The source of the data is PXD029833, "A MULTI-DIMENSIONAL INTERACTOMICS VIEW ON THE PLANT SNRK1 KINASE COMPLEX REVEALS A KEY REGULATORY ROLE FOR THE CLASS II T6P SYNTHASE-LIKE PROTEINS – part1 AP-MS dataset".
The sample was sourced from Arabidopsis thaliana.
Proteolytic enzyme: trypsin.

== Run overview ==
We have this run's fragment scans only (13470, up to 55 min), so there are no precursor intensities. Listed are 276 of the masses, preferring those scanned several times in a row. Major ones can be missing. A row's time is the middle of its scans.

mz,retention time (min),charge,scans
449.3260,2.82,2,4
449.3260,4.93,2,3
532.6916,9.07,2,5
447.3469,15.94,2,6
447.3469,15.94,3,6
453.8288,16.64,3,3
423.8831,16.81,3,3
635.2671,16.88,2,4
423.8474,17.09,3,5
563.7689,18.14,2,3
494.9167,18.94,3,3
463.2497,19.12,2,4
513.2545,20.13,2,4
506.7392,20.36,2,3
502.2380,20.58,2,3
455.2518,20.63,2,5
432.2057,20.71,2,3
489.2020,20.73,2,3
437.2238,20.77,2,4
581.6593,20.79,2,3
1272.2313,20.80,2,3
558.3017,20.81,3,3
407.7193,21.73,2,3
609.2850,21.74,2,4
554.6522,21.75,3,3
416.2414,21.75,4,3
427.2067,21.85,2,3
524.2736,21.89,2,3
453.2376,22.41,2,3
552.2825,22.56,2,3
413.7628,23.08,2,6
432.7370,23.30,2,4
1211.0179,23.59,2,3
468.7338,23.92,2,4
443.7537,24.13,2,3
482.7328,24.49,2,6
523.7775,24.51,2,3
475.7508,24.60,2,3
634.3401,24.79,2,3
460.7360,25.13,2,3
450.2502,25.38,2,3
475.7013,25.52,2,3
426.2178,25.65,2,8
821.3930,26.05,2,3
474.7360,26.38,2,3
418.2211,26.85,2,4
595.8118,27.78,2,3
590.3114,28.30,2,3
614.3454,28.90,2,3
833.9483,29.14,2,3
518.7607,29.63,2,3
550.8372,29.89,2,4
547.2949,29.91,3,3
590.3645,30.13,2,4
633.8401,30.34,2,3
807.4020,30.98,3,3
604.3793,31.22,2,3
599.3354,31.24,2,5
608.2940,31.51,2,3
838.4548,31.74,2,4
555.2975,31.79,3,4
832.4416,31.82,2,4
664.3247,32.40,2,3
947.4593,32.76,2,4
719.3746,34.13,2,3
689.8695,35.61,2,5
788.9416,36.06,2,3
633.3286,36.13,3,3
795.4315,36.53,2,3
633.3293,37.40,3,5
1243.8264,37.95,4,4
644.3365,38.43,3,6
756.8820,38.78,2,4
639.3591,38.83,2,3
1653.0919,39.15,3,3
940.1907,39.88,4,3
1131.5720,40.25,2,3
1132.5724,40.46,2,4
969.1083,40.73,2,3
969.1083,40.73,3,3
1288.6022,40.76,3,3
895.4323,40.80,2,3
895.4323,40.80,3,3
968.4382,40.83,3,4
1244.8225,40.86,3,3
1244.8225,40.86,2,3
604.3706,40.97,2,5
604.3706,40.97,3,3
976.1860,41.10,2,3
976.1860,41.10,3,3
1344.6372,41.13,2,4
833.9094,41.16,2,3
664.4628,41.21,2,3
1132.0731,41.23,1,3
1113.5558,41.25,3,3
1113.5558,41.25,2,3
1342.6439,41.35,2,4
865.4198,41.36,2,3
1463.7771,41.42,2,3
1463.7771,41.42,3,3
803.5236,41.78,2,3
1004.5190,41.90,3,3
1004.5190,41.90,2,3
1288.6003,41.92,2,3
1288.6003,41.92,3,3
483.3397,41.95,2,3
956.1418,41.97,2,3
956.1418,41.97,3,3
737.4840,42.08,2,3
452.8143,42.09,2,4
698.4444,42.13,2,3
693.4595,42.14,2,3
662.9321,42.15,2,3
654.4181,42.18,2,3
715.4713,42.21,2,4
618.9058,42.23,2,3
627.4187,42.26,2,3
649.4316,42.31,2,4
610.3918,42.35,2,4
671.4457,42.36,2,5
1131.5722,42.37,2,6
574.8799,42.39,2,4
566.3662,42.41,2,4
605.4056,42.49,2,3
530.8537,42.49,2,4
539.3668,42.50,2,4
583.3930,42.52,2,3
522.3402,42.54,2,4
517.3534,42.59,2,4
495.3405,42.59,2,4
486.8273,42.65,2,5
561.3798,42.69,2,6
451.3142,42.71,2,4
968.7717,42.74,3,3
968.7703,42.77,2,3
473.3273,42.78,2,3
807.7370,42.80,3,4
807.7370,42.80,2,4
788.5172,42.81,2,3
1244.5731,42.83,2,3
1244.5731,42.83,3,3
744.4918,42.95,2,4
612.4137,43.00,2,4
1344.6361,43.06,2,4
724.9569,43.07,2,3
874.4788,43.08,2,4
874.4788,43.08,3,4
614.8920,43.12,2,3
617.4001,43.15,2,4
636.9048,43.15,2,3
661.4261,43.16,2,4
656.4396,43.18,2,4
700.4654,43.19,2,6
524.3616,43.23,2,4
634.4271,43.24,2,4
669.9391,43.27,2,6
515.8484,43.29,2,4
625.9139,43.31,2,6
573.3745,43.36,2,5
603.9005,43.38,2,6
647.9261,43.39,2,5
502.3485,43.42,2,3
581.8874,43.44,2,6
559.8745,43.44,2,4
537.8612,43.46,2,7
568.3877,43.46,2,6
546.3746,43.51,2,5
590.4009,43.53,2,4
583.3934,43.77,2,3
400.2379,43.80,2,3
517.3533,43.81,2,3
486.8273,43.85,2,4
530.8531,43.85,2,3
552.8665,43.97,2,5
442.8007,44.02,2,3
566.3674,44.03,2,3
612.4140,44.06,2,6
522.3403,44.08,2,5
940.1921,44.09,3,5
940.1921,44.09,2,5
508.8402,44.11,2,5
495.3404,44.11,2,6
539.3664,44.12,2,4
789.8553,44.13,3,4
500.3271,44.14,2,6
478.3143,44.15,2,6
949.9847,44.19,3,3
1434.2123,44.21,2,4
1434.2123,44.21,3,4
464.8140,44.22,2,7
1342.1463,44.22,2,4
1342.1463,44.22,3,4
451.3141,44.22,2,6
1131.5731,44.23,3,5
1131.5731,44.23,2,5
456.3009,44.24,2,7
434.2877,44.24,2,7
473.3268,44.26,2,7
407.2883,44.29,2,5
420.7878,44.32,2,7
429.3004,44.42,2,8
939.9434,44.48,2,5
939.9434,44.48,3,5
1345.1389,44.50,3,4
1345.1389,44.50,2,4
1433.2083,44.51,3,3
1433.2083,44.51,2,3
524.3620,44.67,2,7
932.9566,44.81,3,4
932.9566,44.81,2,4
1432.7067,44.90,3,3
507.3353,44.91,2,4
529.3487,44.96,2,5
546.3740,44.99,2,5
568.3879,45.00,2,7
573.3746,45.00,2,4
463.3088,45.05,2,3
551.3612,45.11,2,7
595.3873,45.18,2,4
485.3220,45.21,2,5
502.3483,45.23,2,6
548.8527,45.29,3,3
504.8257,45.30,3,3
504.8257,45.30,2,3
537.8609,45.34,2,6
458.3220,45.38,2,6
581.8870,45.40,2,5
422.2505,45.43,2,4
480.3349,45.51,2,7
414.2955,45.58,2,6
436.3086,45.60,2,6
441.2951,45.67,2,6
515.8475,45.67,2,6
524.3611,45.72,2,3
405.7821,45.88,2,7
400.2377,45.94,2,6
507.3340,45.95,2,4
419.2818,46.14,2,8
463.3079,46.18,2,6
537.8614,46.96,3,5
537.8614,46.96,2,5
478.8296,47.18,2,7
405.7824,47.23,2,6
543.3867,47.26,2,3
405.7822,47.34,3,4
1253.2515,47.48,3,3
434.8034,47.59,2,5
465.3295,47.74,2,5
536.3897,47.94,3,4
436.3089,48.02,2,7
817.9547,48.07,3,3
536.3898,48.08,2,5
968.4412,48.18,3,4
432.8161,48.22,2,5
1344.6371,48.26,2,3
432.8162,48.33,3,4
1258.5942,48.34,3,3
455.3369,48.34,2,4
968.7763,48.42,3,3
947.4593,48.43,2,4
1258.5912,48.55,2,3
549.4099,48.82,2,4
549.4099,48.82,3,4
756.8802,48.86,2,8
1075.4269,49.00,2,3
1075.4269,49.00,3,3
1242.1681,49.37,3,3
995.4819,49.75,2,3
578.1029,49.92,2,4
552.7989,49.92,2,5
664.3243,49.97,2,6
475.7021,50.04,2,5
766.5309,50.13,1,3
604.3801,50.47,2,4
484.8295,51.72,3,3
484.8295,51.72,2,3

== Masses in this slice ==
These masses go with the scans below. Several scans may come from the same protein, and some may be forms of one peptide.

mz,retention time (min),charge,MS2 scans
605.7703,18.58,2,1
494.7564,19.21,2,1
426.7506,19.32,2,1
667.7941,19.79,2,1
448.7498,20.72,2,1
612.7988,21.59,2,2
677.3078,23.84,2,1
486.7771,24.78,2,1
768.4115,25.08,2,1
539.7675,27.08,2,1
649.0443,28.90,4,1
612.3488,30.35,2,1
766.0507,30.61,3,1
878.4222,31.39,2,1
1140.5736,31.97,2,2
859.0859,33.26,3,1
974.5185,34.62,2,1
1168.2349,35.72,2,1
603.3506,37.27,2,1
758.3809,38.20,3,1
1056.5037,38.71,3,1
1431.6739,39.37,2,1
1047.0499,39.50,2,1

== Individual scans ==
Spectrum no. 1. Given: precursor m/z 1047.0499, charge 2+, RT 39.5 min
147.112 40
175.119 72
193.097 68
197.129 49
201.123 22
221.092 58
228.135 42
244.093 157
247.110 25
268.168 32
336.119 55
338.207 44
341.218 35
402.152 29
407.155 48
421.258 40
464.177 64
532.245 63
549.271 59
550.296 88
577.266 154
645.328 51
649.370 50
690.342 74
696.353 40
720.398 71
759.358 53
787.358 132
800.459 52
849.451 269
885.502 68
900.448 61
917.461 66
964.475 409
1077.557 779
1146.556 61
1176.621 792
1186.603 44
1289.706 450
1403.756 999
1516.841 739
Interpreted peaks: {"1403.756": "y12", "1176.621": "y10", "1077.557": "y9", "1516.841": "y13", "1289.706": "y11", "964.475": "y8", "849.451": "y7", "244.093": "internal-DQ", "577.266": "b5", "787.358": "b7-NH3", "550.296": "y4", "690.342": "b6", "175.119": "y1", "720.398": "y6", "193.097": "a2", "917.461": "b8", "464.177": "b4", "900.448": "b8-NH3", "549.271": "a5", "221.092": "b2", "336.119": "b3", "649.370": "y5", "407.155": "internal-YDQ", "228.135": "internal-LN", "421.258": "y3", "341.218": "internal-LLN"}
Possible sequences:
- GYDQLLNLVLDEAVEFVR - very high
Source protein: Sm-like protein LSM7 (LSM7, Q9SI54)

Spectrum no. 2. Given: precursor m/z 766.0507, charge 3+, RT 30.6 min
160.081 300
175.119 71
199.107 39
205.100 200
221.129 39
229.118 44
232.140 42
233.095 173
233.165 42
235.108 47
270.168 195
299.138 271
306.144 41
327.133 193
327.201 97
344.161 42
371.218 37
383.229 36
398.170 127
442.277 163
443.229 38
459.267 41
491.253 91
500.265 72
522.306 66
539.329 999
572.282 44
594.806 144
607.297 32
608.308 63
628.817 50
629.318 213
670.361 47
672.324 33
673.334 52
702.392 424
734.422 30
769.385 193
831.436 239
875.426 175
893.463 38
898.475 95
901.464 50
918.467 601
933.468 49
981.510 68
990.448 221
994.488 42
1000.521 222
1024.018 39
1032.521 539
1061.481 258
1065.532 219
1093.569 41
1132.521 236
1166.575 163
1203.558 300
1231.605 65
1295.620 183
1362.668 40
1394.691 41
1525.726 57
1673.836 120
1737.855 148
Interpreted peaks: {"539.329": "y5", "918.467": "y8", "1032.521": "y18++", "702.392": "y6", "831.436": "y7", "1000.521": "y18-CH4SO++", "1065.532": "y9", "205.100": "a2", "270.168": "y5++", "1295.620": "y11", "233.095": "b2", "442.277": "y4", "1166.575": "y10", "1737.855": "y15", "327.201": "internal-PTK", "175.119": "y1", "522.306": "y5-NH3", "1231.605": "b11", "933.468": "y16++", "670.361": "internal-PTKPM(ox)V", "235.108": "internal-FS", "229.118": "internal-VE", "232.140": "y2", "344.161": "internal-PM(ox)V", "1394.691": "y12", "199.107": "internal-TP", "443.229": "internal-PM(ox)VV", "607.297": "b11-H2O++"}
Possible sequences:
- MTPTKPM(ox)VVETFSEYPPLGR - very high
Source protein: Elongation factor 1-alpha 1 (A1, P0DH99)

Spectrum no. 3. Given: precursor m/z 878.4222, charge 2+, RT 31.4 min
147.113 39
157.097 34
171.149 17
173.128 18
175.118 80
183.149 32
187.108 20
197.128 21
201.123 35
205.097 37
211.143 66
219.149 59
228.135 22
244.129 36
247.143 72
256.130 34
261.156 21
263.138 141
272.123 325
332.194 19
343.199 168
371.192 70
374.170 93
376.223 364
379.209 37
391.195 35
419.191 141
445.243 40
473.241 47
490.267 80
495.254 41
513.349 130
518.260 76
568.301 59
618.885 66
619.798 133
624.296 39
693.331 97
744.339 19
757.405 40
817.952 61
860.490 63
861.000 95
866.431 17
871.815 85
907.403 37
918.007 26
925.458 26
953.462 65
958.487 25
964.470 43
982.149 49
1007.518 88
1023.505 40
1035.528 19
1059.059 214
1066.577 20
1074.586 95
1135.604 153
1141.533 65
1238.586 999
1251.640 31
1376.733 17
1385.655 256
Interpreted peaks: {"1238.586": "y11", "272.123": "b3", "1385.655": "y12", "343.199": "a4", "419.191": "internal-GDVF", "619.798": "y11++", "693.331": "y12++", "490.267": "a5", "518.260": "b5", "247.143": "internal-VF", "371.192": "b4", "953.462": "y8", "1141.533": "y10", "219.149": "internal-VF-CO", "495.254": "y4", "147.113": "y1", "624.296": "y5", "244.129": "a3", "201.123": "internal-SL", "157.097": "b2", "261.156": "y2", "332.194": "y3", "173.128": "internal-SL-CO", "866.431": "y7"}
Possible sequences:
- VGDVFPSTSLEEYANK - very high
Source protein: hypothetical protein (AT9943_LOCUS9876, A0A7G2EIJ0)

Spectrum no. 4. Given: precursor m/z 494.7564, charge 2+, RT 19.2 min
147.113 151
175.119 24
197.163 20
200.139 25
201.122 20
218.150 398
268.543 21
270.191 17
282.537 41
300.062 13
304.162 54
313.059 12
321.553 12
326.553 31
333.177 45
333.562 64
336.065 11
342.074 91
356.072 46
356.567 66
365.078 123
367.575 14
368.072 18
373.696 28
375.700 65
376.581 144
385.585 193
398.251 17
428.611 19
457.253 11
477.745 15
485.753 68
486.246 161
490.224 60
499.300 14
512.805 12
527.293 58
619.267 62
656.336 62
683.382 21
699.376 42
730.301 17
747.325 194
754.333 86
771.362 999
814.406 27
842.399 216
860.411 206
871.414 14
Interpreted peaks: {"771.362": "b6", "218.150": "y2", "842.399": "b7", "486.246": "p-NH3++", "147.113": "y1", "754.333": "b6-NH3", "485.753": "p-H2O++", "656.336": "b5", "527.293": "b4", "333.177": "y3", "814.406": "a7", "200.139": "y2-H2O", "201.122": "y2-NH3", "398.251": "b3", "270.191": "b2", "499.300": "a4"}
Possible sequences:
- RLQEEDAK - very high
Source protein: LUC7 related protein (UNE6, A0A1I9LRM4)

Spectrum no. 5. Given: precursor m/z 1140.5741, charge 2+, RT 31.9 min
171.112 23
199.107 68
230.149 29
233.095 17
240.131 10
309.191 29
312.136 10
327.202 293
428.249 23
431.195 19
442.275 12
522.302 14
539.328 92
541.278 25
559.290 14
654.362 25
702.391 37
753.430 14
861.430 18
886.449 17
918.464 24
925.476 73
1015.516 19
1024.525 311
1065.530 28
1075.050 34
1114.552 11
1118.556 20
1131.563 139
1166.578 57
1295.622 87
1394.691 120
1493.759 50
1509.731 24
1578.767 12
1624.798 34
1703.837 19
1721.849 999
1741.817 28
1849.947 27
Relative to scan 2, this peptide measures about 16.00 Da lighter. The peaks in common include scan 2's y4, y5, y6, y8, y9, y10, y11 and y12. Moved by the same mass, divided by the ion's charge: scan 2's y15 to 1721.849, y16++ to 925.476, y18++ to 1024.525.
Interpreted peaks: {"1721.849": "y15", "1024.525": "y18++", "327.202": "internal-PTK", "1131.563": "p-H2O++", "1394.691": "y12", "539.328": "y5", "1295.622": "y11", "925.476": "y16++", "199.107": "internal-TP", "1166.578": "y10", "1493.759": "y13", "702.391": "y6", "1075.050": "y19++", "1624.798": "y14", "309.191": "internal-PTK-H2O", "230.149": "internal-TK", "1741.817": "b15", "1065.530": "y9", "1849.947": "y16", "541.278": "b5-H2O", "654.362": "internal-PTKPMV", "918.464": "y8", "171.112": "internal-LG", "428.249": "internal-TPTK", "1015.516": "y18-H2O++", "1703.837": "y15-H2O", "431.195": "b4", "861.430": "y15++", "886.449": "b8", "233.095": "b2", "559.290": "b5", "522.302": "y5-NH3", "442.275": "y4", "1114.552": "b10", "312.136": "b3-H2O"}
Possible sequences:
- MTPTKPMVVETFSEYPPLGR - very high
Source protein: Elongation factor 1-alpha 1 (A1, P0DH99)

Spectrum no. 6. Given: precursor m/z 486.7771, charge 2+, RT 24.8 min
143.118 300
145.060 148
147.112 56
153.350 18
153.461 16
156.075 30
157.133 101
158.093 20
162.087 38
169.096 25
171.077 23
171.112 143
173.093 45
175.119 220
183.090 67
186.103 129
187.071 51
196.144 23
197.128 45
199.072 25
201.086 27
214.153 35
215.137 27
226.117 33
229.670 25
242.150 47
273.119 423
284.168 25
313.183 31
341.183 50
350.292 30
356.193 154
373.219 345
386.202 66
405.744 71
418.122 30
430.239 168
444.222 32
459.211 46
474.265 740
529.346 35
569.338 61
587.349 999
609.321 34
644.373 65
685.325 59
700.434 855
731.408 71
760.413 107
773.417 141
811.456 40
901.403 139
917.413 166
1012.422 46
Interpreted peaks: {"587.349": "y5", "700.434": "y6", "474.265": "y4", "273.119": "b3", "386.202": "b4", "147.112": "y1"}
Possible sequences:
- ASNILVNNK - high
Source protein: Cyclin-dependent kinase C-2 C (CDC2C, B5X564)

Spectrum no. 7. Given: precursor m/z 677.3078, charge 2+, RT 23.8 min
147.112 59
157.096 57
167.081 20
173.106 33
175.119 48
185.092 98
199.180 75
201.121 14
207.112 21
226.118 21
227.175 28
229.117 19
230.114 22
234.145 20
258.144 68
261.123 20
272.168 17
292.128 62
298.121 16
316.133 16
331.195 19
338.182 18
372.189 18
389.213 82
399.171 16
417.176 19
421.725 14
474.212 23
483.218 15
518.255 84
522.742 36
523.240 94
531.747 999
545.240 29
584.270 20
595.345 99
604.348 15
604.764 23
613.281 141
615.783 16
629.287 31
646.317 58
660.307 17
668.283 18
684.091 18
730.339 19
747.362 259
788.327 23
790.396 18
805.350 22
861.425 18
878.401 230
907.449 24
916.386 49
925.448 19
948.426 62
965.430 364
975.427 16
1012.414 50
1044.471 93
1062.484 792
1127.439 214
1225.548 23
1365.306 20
Interpreted peaks: {"531.747": "y9++", "1062.484": "y9", "965.430": "y8", "747.362": "y6", "878.401": "y7", "613.281": "y10++", "185.092": "internal-PS", "1044.471": "y9-H2O", "518.255": "y4", "389.213": "y3", "258.144": "y2-NH3", "292.128": "b3", "147.112": "y1", "646.317": "y5", "157.096": "internal-PS-CO", "522.742": "y9-H2O++", "629.287": "y5-NH3", "545.240": "internal-PSMTQ", "1225.548": "y10", "474.212": "y8-H2O++", "604.764": "y10-NH3++", "230.114": "internal-TQ", "167.081": "internal-PS-H2O", "261.123": "internal-YP", "417.176": "internal-PSMT", "730.339": "y6-NH3", "372.189": "y3-NH3", "298.121": "internal-PSM-H2O", "316.133": "internal-PSM", "483.218": "y8++"}
Possible sequences:
- GAYPSMTQENQK - very high
Source protein: Transportin-1 (TRN1, Q8H0U4)

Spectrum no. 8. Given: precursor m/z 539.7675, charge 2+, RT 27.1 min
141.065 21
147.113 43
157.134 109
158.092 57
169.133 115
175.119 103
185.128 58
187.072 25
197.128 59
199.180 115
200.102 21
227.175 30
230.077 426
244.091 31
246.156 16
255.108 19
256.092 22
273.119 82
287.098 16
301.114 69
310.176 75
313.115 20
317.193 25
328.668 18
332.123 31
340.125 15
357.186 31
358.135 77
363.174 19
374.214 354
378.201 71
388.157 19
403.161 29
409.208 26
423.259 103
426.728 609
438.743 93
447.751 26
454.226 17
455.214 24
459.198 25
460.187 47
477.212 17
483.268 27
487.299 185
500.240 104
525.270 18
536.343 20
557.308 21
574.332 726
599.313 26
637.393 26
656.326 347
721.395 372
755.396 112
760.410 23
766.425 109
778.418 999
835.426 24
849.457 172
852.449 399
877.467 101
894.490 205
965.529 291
Interpreted peaks: {"778.418": "y8", "574.332": "y6", "230.077": "b3", "721.395": "y7", "374.214": "y4", "487.299": "y5", "849.457": "y9", "175.119": "y1", "273.119": "a4", "358.135": "b5", "301.114": "b4", "158.092": "y1-NH3", "244.091": "internal-GDA", "357.186": "y4-NH3", "317.193": "y3", "187.072": "internal-DA", "760.410": "y8-H2O", "557.308": "y6-NH3", "200.102": "internal-GAA", "246.156": "y2", "340.125": "b5-H2O"}
Possible sequences:
- GGDAGFSIGAAR - very high
Source protein: hypothetical protein (At5g62760, A0A654GDK5)
Likely co-fragmented peptide: ILPVGVHMGR, 2+, precursor 539.81. Ions: b2 227.175, y4 500.240, y6 656.326, y7 755.396, y8 852.449, y9 965.529

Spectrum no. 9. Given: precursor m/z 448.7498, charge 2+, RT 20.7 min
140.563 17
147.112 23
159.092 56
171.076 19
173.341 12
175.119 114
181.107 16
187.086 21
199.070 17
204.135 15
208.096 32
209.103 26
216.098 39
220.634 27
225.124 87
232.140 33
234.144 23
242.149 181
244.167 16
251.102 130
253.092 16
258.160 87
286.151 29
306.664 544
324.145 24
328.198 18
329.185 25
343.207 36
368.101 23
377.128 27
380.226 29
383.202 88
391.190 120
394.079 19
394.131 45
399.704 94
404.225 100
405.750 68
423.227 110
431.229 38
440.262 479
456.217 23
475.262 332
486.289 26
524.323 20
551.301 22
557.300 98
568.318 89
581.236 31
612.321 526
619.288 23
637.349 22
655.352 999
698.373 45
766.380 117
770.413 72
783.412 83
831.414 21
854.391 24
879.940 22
Interpreted peaks: {"655.352": "y6", "440.262": "y4", "242.149": "b2", "766.380": "y7-NH3", "175.119": "y1", "568.318": "y5", "383.202": "y7-H2O++", "225.124": "b2-NH3", "783.412": "y7", "216.098": "internal-QS", "343.207": "y3", "220.634": "y4++", "329.185": "b3"}
Possible sequences:
- LQSQPPAR - very high
Source protein: Putative ribosomal large subunit pseudouridine synthase SVR1, chloroplastic (SVR1, Q8L960)

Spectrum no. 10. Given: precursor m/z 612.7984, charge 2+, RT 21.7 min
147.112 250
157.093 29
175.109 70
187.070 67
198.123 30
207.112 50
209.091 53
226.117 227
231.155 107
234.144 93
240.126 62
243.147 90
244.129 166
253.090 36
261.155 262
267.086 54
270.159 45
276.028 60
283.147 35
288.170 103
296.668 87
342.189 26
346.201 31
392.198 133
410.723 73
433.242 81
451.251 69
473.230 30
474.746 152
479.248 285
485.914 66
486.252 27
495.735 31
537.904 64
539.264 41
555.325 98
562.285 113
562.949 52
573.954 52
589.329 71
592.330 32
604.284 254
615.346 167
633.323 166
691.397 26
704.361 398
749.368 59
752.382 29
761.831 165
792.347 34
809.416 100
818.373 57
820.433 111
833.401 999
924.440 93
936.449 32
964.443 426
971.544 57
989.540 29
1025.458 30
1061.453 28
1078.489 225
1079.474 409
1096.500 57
Interpreted peaks: -
Possible sequences: unknown

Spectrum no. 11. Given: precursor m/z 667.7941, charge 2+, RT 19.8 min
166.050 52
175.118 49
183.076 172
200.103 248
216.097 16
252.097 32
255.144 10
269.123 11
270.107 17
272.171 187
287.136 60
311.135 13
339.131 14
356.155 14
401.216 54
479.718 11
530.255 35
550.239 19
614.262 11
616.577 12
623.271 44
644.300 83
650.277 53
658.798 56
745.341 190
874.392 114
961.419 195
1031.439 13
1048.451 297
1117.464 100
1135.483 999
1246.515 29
Interpreted peaks: {"1135.483": "y10", "1048.451": "y9", "200.103": "b2", "961.419": "y8", "745.341": "y6", "272.171": "y2", "183.076": "b2-NH3", "874.392": "y7", "1117.464": "y10-H2O", "644.300": "y5", "287.136": "b3", "401.216": "y3", "175.118": "y1", "623.271": "y11-H2O++", "530.255": "y4", "1246.515": "y11-NH3", "270.107": "b3-NH3", "216.097": "internal-QS", "356.155": "b4-H2O", "269.123": "b3-H2O", "255.144": "y2-NH3"}
Possible sequences:
- AQSSSETNEEPR - very high
Source protein: Probable proteasome inhibitor (At3g53970, Q9M330)

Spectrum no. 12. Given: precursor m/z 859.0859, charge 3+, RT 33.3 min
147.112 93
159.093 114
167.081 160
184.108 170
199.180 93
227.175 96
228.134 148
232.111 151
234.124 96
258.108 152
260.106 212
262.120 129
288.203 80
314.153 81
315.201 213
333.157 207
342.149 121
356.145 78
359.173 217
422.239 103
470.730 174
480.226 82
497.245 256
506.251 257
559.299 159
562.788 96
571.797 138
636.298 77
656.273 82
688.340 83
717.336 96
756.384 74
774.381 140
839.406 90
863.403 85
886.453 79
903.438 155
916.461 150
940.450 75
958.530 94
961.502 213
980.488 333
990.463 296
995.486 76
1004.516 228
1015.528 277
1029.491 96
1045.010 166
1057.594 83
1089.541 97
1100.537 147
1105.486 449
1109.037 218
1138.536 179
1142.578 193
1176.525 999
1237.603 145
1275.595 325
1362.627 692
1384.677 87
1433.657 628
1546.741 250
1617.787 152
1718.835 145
Interpreted peaks: {"1176.525": "y10", "1362.627": "y12", "1433.657": "y13", "1105.486": "y9", "980.488": "y19++", "1275.595": "y11", "990.463": "y8", "1546.741": "y14", "1109.037": "y21++", "359.173": "b3", "260.106": "b2", "1142.578": "b11", "1045.010": "y20++", "559.299": "y4", "903.438": "y7", "1617.787": "y15", "258.108": "internal-QE", "232.111": "a2", "916.461": "y17++", "228.134": "internal-VQ", "1100.537": "y21-NH3++", "1718.835": "y16", "342.149": "b3-NH3", "422.239": "y3", "717.336": "y13++", "1029.491": "b10", "147.112": "y1", "839.406": "b8-H2O", "688.340": "y5", "656.273": "b6-NH3", "940.450": "b9-H2O"}
Possible sequences:
- QMVQEGALTALASVADSSQEHFQK - very high
Source protein: Emb2734 (AXX17_At5g19740, A0A178UQ41)

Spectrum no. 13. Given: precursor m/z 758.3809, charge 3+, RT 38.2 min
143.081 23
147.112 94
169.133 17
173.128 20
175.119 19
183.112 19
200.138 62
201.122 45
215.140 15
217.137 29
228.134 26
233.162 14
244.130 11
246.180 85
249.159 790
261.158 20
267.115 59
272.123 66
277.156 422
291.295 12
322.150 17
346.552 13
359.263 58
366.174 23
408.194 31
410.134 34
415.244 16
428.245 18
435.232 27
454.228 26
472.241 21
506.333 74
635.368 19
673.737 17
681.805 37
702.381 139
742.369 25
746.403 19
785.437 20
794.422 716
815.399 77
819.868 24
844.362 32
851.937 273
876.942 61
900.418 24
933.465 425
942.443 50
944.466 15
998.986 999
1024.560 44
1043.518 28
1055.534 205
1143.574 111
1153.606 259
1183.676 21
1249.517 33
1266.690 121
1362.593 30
Interpreted peaks: {"998.986": "y16++", "249.159": "a2", "794.422": "y13++", "933.465": "y15++", "277.156": "b2", "851.937": "y14++", "1153.606": "y9", "1055.534": "y17++", "702.381": "y11++", "1266.690": "y10", "147.112": "y1", "246.180": "y2", "506.333": "y4", "359.263": "y3", "1024.560": "y8", "410.134": "internal-MYD", "408.194": "b3", "435.232": "internal-PSHI", "819.868": "b13++", "261.158": "internal-FI", "635.368": "y5", "322.150": "internal-PSH", "233.162": "internal-FI-CO"}
Possible sequences:
- YLMYDPSHIEEFIEFLVK - very high
Source protein: Uncharacterized protein (At5g28740, A0A178ULT4)

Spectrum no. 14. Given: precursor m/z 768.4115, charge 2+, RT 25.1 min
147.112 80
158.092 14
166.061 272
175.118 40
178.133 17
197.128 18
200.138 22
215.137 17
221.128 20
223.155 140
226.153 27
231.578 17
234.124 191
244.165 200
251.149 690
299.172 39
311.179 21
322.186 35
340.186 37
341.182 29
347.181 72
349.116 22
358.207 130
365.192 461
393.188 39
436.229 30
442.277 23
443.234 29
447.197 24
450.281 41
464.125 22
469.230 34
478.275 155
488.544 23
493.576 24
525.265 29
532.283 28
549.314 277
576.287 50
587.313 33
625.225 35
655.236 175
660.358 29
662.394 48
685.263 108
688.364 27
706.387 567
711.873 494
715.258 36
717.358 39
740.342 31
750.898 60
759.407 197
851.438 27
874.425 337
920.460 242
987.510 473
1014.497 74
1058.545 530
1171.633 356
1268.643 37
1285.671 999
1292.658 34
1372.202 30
Interpreted peaks: {"1285.671": "y12", "251.149": "b2", "1058.545": "y10", "711.873": "y13++", "987.510": "y9", "365.192": "b3", "1171.633": "y11", "874.425": "y8", "549.314": "b5", "244.165": "y2", "478.275": "b4", "223.155": "a2", "358.207": "y3", "147.112": "y1", "347.181": "b3-H2O", "662.394": "b6", "450.281": "a4", "299.172": "internal-NLA", "1268.643": "y12-NH3", "1292.658": "b12", "587.313": "y5", "436.229": "internal-HNLA", "341.182": "y3-NH3", "532.283": "b5-NH3", "688.364": "y6", "226.153": "y2-H2O"}
Possible sequences:
- IHNLAIDATTQNPK - very high
Source protein: Putative ribosomal large subunit pseudouridine synthase SVR1, chloroplastic (SVR1, Q8L960)

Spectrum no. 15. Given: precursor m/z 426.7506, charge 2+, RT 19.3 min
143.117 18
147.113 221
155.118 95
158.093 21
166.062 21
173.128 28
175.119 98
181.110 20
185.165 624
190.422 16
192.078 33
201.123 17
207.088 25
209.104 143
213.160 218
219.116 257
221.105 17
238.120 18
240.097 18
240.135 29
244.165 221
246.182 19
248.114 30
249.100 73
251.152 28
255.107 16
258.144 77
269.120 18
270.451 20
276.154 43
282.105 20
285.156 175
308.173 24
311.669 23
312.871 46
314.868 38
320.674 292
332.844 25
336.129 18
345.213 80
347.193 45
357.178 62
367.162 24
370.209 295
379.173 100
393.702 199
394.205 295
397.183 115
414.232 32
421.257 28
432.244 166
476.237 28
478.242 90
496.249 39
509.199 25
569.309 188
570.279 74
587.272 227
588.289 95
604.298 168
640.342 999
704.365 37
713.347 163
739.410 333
Interpreted peaks: {"640.342": "y6", "185.165": "a2", "739.410": "y7", "370.209": "y7++", "320.674": "y6++", "147.113": "y1", "244.165": "y2", "213.160": "b2", "569.309": "y5", "285.156": "y5++", "432.244": "y4", "209.104": "internal-AH", "397.183": "internal-AHST", "345.213": "y3", "276.154": "y5-H2O++", "414.232": "y4-H2O", "421.257": "b4", "308.173": "internal-VAH", "311.669": "y6-H2O++", "181.110": "internal-AH-CO"}
Possible sequences:
- LVAHSTPK - low
- IVAHSTPK - low
I/L variants: identical fragment masses.
Source protein: GLABROUS1 enhancer-binding protein-like (GEBPL, Q9SB42)

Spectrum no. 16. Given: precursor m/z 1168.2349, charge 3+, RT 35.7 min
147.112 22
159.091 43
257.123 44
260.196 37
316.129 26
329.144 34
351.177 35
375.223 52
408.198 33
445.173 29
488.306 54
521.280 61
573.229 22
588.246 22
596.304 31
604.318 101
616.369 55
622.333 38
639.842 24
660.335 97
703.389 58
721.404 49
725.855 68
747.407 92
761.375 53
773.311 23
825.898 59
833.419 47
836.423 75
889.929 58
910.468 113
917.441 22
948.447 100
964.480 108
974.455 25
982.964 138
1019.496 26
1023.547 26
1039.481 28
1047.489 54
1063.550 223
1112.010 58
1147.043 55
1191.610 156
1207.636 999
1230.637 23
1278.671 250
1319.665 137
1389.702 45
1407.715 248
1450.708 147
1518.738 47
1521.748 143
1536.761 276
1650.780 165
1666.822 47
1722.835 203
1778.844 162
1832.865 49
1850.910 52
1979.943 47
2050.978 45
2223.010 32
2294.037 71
Interpreted peaks: {"1207.636": "y10", "1536.761": "y13", "1278.671": "y11", "1407.715": "y12", "1063.550": "b10", "1722.835": "y14", "1650.780": "b15", "1778.844": "b16", "1191.610": "b11", "1450.708": "b13", "1521.748": "b14", "982.964": "b17++", "1319.665": "b12", "910.468": "y7", "964.480": "b9", "604.318": "y10++", "660.335": "b12++", "747.407": "y6", "836.423": "b8", "2294.037": "b20", "725.855": "b13++", "521.280": "b5", "825.898": "b15++", "703.389": "b7-H2O", "1112.010": "b19++", "889.929": "b16++", "616.369": "y5", "1047.489": "b18++", "488.306": "y4", "761.375": "b14++", "1850.910": "y15", "375.223": "y3", "1832.865": "y15-H2O", "721.404": "b7", "1979.943": "y16", "1518.738": "y13-H2O", "2050.978": "y17", "1389.702": "y12-H2O", "257.123": "internal-QQ", "159.091": "immonium W", "622.333": "b6", "260.196": "y2", "351.177": "b3", "329.144": "internal-AEQ", "408.198": "b4", "2223.010": "b19", "596.304": "b11++", "445.173": "internal-WEE", "316.129": "internal-WE", "1023.547": "y8", "974.455": "b17-NH3++", "639.842": "y11++", "573.229": "internal-EQWE", "917.441": "y15-NH3++", "147.112": "y1"}
Possible sequences:
- NVHGITVDQVQQMAEQWEEAPSLYMQLDIK at M+2 - very high
Source protein: hypothetical protein (At5g62760, A0A654GDK5)

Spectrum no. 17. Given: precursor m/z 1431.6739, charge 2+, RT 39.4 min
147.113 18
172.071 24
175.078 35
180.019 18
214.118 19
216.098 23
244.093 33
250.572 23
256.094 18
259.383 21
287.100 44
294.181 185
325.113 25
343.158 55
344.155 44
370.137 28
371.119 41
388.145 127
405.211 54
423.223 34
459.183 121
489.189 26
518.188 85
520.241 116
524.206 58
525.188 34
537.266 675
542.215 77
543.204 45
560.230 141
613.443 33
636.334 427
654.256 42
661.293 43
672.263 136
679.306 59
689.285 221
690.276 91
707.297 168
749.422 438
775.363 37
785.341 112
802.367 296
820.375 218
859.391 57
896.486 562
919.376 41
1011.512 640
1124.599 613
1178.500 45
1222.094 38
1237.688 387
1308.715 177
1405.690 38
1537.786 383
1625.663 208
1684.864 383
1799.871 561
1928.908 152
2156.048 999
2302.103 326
Interpreted peaks: {"2156.048": "y19", "537.266": "y4", "1011.512": "y8", "1124.599": "y9", "896.486": "y7", "1799.871": "y15", "749.422": "y6", "636.334": "y5", "1237.688": "y10", "1684.864": "y14", "1537.786": "y13", "802.367": "b8-H2O", "689.285": "b7-H2O", "820.375": "b8", "1625.663": "b16", "294.181": "y2", "1308.715": "y11", "707.297": "b7", "1928.908": "y16", "560.230": "b6", "388.145": "internal-TNGD", "459.183": "b5", "520.241": "y4-NH3", "690.276": "b7-NH3", "542.215": "b6-H2O", "679.306": "a7", "859.391": "b9-H2O", "343.158": "internal-VNE", "405.211": "y3-H2O", "1178.500": "b12", "543.204": "b6-NH3", "287.100": "internal-NGD", "344.155": "b4", "423.223": "y3", "244.093": "internal-NE", "172.071": "internal-NG", "216.098": "internal-TN", "214.118": "internal-VN", "147.113": "y1"}
Possible sequences:
- ATNGDTFLGGEDFDNALLDFLVNEFK - very high
Source protein: Heat shock 70 kDa protein 10, mitochondrial (HSP70-10, Q9LDZ0)

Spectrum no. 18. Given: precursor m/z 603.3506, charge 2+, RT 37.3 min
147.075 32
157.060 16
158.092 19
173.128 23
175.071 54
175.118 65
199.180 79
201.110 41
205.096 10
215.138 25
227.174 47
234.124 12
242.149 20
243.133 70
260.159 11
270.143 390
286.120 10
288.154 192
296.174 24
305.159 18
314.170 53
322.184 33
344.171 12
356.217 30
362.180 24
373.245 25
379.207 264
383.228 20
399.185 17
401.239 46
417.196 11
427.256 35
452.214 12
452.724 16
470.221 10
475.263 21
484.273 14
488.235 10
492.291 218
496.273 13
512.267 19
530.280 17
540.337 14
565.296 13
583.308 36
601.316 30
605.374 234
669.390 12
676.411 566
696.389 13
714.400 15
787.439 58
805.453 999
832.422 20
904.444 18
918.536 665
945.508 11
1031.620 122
Interpreted peaks: {"805.453": "y7", "918.536": "y8", "676.411": "y6", "270.143": "b3-H2O", "379.207": "y3", "605.374": "y5", "492.291": "y4", "288.154": "b3", "1031.620": "y9", "199.180": "internal-LL-CO", "243.133": "internal-LE", "175.118": "y1", "787.439": "y7-H2O", "175.071": "b2", "314.170": "internal-LEA", "227.174": "internal-LL", "401.239": "b4", "583.308": "b6-H2O", "427.256": "internal-LLEA", "322.184": "y2", "147.075": "a2", "356.217": "internal-LLE", "601.316": "b6", "215.138": "internal-LE-CO", "373.245": "a4", "362.180": "y3-NH3", "475.263": "y4-NH3", "383.228": "b4-H2O", "512.267": "b5-H2O", "158.092": "y1-NH3", "305.159": "y2-NH3", "530.280": "b5", "157.060": "b2-H2O", "714.400": "b7", "696.389": "b7-H2O", "260.159": "a3", "205.096": "internal-GF"}
Possible sequences:
- SSLLEALLGFR - very high
Source protein: Dynamin-related protein 5A (DRP5A, F4HPR5)

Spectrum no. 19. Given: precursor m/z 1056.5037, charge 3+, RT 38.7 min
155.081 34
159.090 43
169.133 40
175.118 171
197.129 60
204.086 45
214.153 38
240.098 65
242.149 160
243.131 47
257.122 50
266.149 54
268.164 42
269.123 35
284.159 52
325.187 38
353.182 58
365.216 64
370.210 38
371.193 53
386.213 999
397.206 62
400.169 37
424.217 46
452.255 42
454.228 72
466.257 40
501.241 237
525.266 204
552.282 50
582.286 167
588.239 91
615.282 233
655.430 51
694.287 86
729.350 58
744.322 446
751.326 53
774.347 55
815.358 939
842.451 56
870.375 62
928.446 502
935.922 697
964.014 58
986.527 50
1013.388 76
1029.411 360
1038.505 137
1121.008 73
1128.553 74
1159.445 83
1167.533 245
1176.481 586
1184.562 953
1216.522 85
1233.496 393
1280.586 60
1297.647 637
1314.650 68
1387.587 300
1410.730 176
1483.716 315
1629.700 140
Interpreted peaks: {"386.213": "y3", "1184.562": "y10", "815.358": "y7", "1297.647": "y11", "1176.481": "b10", "928.446": "y8", "744.322": "y6", "1233.496": "b11", "1029.411": "b9", "1387.587": "b13", "1167.533": "y10-NH3", "501.241": "y4", "615.282": "y5", "525.266": "internal-PGLEQ", "1410.730": "y12", "175.118": "y1", "242.149": "internal-QL", "1629.700": "b15", "1038.505": "y9-H2O", "588.239": "internal-PGNFGD", "1159.445": "b10-NH3", "397.206": "internal-PGLE", "353.182": "internal-LEQ-H2O", "371.193": "internal-LEQ", "257.122": "internal-QQ", "243.131": "internal-LE", "268.164": "internal-PGL", "370.210": "internal-IQQ", "214.153": "internal-QL-CO", "325.187": "internal-GPGL", "400.169": "b4", "269.123": "internal-PGN", "155.081": "internal-PG"}
Possible sequences:
- MPGNFGDYFFGPGLEQLIQQLAENDPNR - very high
Source protein: E3 ubiquitin-protein ligase RING1-like (At3g19950, Q8LPN7)

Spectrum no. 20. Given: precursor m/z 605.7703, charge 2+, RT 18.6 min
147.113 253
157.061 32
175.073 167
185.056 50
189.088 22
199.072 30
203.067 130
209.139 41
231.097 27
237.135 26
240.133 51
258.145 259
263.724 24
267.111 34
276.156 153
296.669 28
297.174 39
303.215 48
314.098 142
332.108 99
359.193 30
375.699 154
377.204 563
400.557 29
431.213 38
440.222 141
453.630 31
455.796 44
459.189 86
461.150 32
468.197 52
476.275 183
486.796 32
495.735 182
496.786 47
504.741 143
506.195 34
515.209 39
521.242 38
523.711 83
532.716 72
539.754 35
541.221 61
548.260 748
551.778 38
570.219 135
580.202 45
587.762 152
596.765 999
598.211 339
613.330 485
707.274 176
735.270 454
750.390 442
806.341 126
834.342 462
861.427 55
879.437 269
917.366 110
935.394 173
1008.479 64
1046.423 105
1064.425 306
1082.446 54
Interpreted peaks: {"596.765": "p-H2O++", "548.260": "y9++", "377.204": "y3", "613.330": "y5", "834.342": "b7", "735.270": "b6", "750.390": "y6", "598.211": "b5", "1064.425": "b9", "879.437": "y7", "258.145": "y2-H2O", "147.113": "y1", "476.275": "y4", "495.735": "y8-H2O++", "707.274": "a6", "935.394": "b8", "175.073": "a2", "375.699": "y6++", "276.156": "y2", "504.741": "y8++", "314.098": "b3-H2O", "440.222": "y7++", "570.219": "a5", "203.067": "b2", "806.341": "a7", "917.366": "b8-H2O", "1046.423": "b9-H2O", "332.108": "b3", "459.189": "b8-H2O++", "523.711": "b9-H2O++", "532.716": "b9++", "1008.479": "y8", "861.427": "y7-H2O", "468.197": "b8++", "185.056": "b2-H2O", "580.202": "b5-H2O", "209.139": "internal-HV-CO", "431.213": "y7-H2O++", "539.754": "y9-NH3++", "267.111": "internal-EH", "461.150": "b4", "359.193": "y3-H2O", "231.097": "internal-TE", "237.135": "internal-HV"}
Possible sequences:
- DSEEHHVTEK - very high
Source protein: CBL-interacting serine/threonine-protein kinase 26 (CIPK26, Q84VQ3)

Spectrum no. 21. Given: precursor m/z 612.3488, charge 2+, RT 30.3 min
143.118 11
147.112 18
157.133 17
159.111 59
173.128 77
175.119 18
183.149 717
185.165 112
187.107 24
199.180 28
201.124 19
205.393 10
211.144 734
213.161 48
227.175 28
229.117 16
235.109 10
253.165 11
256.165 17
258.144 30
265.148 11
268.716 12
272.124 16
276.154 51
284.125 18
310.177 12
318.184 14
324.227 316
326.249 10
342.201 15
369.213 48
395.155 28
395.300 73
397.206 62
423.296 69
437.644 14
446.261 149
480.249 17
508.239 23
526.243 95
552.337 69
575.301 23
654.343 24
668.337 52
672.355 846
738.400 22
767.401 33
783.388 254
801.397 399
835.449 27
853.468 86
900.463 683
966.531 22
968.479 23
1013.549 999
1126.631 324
Interpreted peaks: -
Possible sequences: no peptide assigned

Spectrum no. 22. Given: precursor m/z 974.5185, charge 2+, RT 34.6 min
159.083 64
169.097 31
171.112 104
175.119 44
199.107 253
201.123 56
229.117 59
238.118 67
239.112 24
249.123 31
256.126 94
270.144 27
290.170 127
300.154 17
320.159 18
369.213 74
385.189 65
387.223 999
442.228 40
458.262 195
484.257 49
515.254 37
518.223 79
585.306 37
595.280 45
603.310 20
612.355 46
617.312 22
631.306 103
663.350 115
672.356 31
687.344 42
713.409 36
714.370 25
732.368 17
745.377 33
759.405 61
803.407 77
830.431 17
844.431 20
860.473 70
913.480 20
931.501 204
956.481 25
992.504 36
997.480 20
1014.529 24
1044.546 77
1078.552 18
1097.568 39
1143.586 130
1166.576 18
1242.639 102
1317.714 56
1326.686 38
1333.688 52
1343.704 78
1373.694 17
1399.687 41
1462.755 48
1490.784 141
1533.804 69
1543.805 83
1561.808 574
Interpreted peaks: {"387.223": "y4", "1561.808": "b15", "199.107": "internal-PT", "458.262": "y5", "1490.784": "b14", "1143.586": "b11", "290.170": "y3", "663.350": "b13-H2O++", "171.112": "y2-H2O", "631.306": "b6", "256.126": "internal-PTG", "1543.805": "b15-H2O", "518.223": "b5", "1343.704": "b13", "369.213": "y4-H2O", "1533.804": "a15", "238.118": "internal-PTG-H2O", "385.189": "internal-PGMV", "759.405": "b7", "229.117": "b2", "1317.714": "y13", "201.123": "a2", "484.257": "internal-PGMVV", "1326.686": "b13-NH3", "585.306": "internal-PGMVVT", "249.123": "internal-TF", "169.097": "internal-AP", "672.356": "b13++", "270.144": "internal-APT", "913.480": "b9", "320.159": "internal-TFA"}
Possible sequences:
- VETGMIKPGMVVTFAPTGL - very high
Source protein: Elongation factor 1-alpha 1 (A1, P0DH99)

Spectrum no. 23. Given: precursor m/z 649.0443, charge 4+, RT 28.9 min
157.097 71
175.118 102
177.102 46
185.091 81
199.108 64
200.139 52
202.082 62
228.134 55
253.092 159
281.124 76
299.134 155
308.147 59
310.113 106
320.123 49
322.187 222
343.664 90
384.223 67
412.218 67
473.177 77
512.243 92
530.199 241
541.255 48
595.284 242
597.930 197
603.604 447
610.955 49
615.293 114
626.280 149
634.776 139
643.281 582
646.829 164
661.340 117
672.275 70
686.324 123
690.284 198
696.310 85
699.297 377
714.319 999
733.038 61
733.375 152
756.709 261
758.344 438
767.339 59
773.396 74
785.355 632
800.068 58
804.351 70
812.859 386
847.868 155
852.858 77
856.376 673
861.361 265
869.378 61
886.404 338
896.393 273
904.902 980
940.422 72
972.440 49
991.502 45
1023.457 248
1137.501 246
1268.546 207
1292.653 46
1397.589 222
Interpreted peaks: {"714.319": "b7", "904.902": "y15++", "856.376": "y14++", "785.355": "b8", "643.281": "b6", "603.604": "y15+++", "758.344": "y6", "812.859": "y13++", "699.297": "y11++", "886.404": "y7", "896.393": "y15-NH3++", "1023.457": "y8", "1137.501": "y9", "595.284": "y5", "530.199": "b5", "322.187": "y2", "1397.589": "y11", "1268.546": "y10", "253.092": "b2", "847.868": "y14-NH3++", "299.134": "internal-PSN", "634.776": "y10++", "686.324": "a7", "310.113": "b3", "175.118": "y1", "696.310": "b7-H2O", "185.091": "internal-PS", "473.177": "b4", "281.124": "internal-PSN-H2O", "940.422": "y16++", "157.097": "internal-PS-CO", "804.351": "y13-NH3++", "412.218": "internal-PSNI", "202.082": "internal-SN", "869.378": "y7-NH3", "767.339": "b8-H2O", "228.134": "internal-NI", "200.139": "internal-NI-CO"}
Possible sequences:
- DHGYGLAAPSNIEMNHQYGSEFR - very high
Source protein: hypothetical protein (At5g62760, A0A654GDK5)

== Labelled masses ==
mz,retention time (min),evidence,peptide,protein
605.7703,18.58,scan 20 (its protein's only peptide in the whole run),DSEEHHVTEK,CIPK26 (rests on one peptide)
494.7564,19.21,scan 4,RLQEEDAK,UNE6
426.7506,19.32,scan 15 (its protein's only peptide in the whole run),LVAHSTPK (I or L uncertain),GEBPL (rests on one peptide)
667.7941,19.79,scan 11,AQSSSETNEEPR,At3g53970
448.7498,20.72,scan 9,LQSQPPAR,SVR1
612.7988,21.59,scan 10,unassigned,-
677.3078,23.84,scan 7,GAYPSMTQENQK,TRN1
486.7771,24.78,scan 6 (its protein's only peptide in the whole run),ASNILVNNK,CDC2C (rests on one peptide)
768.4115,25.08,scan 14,IHNLAIDATTQNPK,SVR1
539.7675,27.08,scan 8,GGDAGFSIGAAR,hypothetical protein (A0A654GDK5)
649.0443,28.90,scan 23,DHGYGLAAPSNIEMNHQYGSEFR,hypothetical protein (A0A654GDK5)
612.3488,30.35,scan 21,unassigned,-
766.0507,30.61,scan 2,MTPTKPM(ox)VVETFSEYPPLGR,A1
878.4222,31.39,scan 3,VGDVFPSTSLEEYANK,hypothetical protein (A0A7G2EIJ0)
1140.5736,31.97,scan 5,MTPTKPMVVETFSEYPPLGR,A1
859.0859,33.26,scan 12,QMVQEGALTALASVADSSQEHFQK,Emb2734 (A0A178UQ41)
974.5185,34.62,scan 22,VETGMIKPGMVVTFAPTGL,A1
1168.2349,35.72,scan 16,NVHGITVDQVQQMAEQWEEAPSLYMQLDIK at M+2,hypothetical protein (A0A654GDK5)
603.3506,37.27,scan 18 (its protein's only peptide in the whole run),SSLLEALLGFR,DRP5A (rests on one peptide)
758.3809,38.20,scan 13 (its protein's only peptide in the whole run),YLMYDPSHIEEFIEFLVK,Uncharacterized protein (A0A178ULT4) (rests on one peptide)
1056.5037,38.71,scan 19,MPGNFGDYFFGPGLEQLIQQLAENDPNR,At3g19950
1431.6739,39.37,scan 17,ATNGDTFLGGEDFDNALLDFLVNEFK,HSP70-10
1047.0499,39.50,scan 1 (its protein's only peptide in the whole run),GYDQLLNLVLDEAVEFVR,LSM7 (rests on one peptide)

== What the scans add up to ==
- Scans 2, 5 and 22: 2 peptides of Elongation factor 1-alpha 1 (A1, P0DH99). These scans cover residues 255-273 and 392-411 of its 449 residues.
- Scans 8, 16 and 23: 3 peptides of hypothetical protein (At5g62760, A0A654GDK5). These scans cover residues 148-170, 421-450 and 563-574 of its 644 residues.
- Scans 9 and 14: 2 peptides of Putative ribosomal large subunit pseudouridine synthase SVR1, chloroplastic (SVR1, Q8L960). These scans cover residues 86-93 and 95-108 of its 410 residues.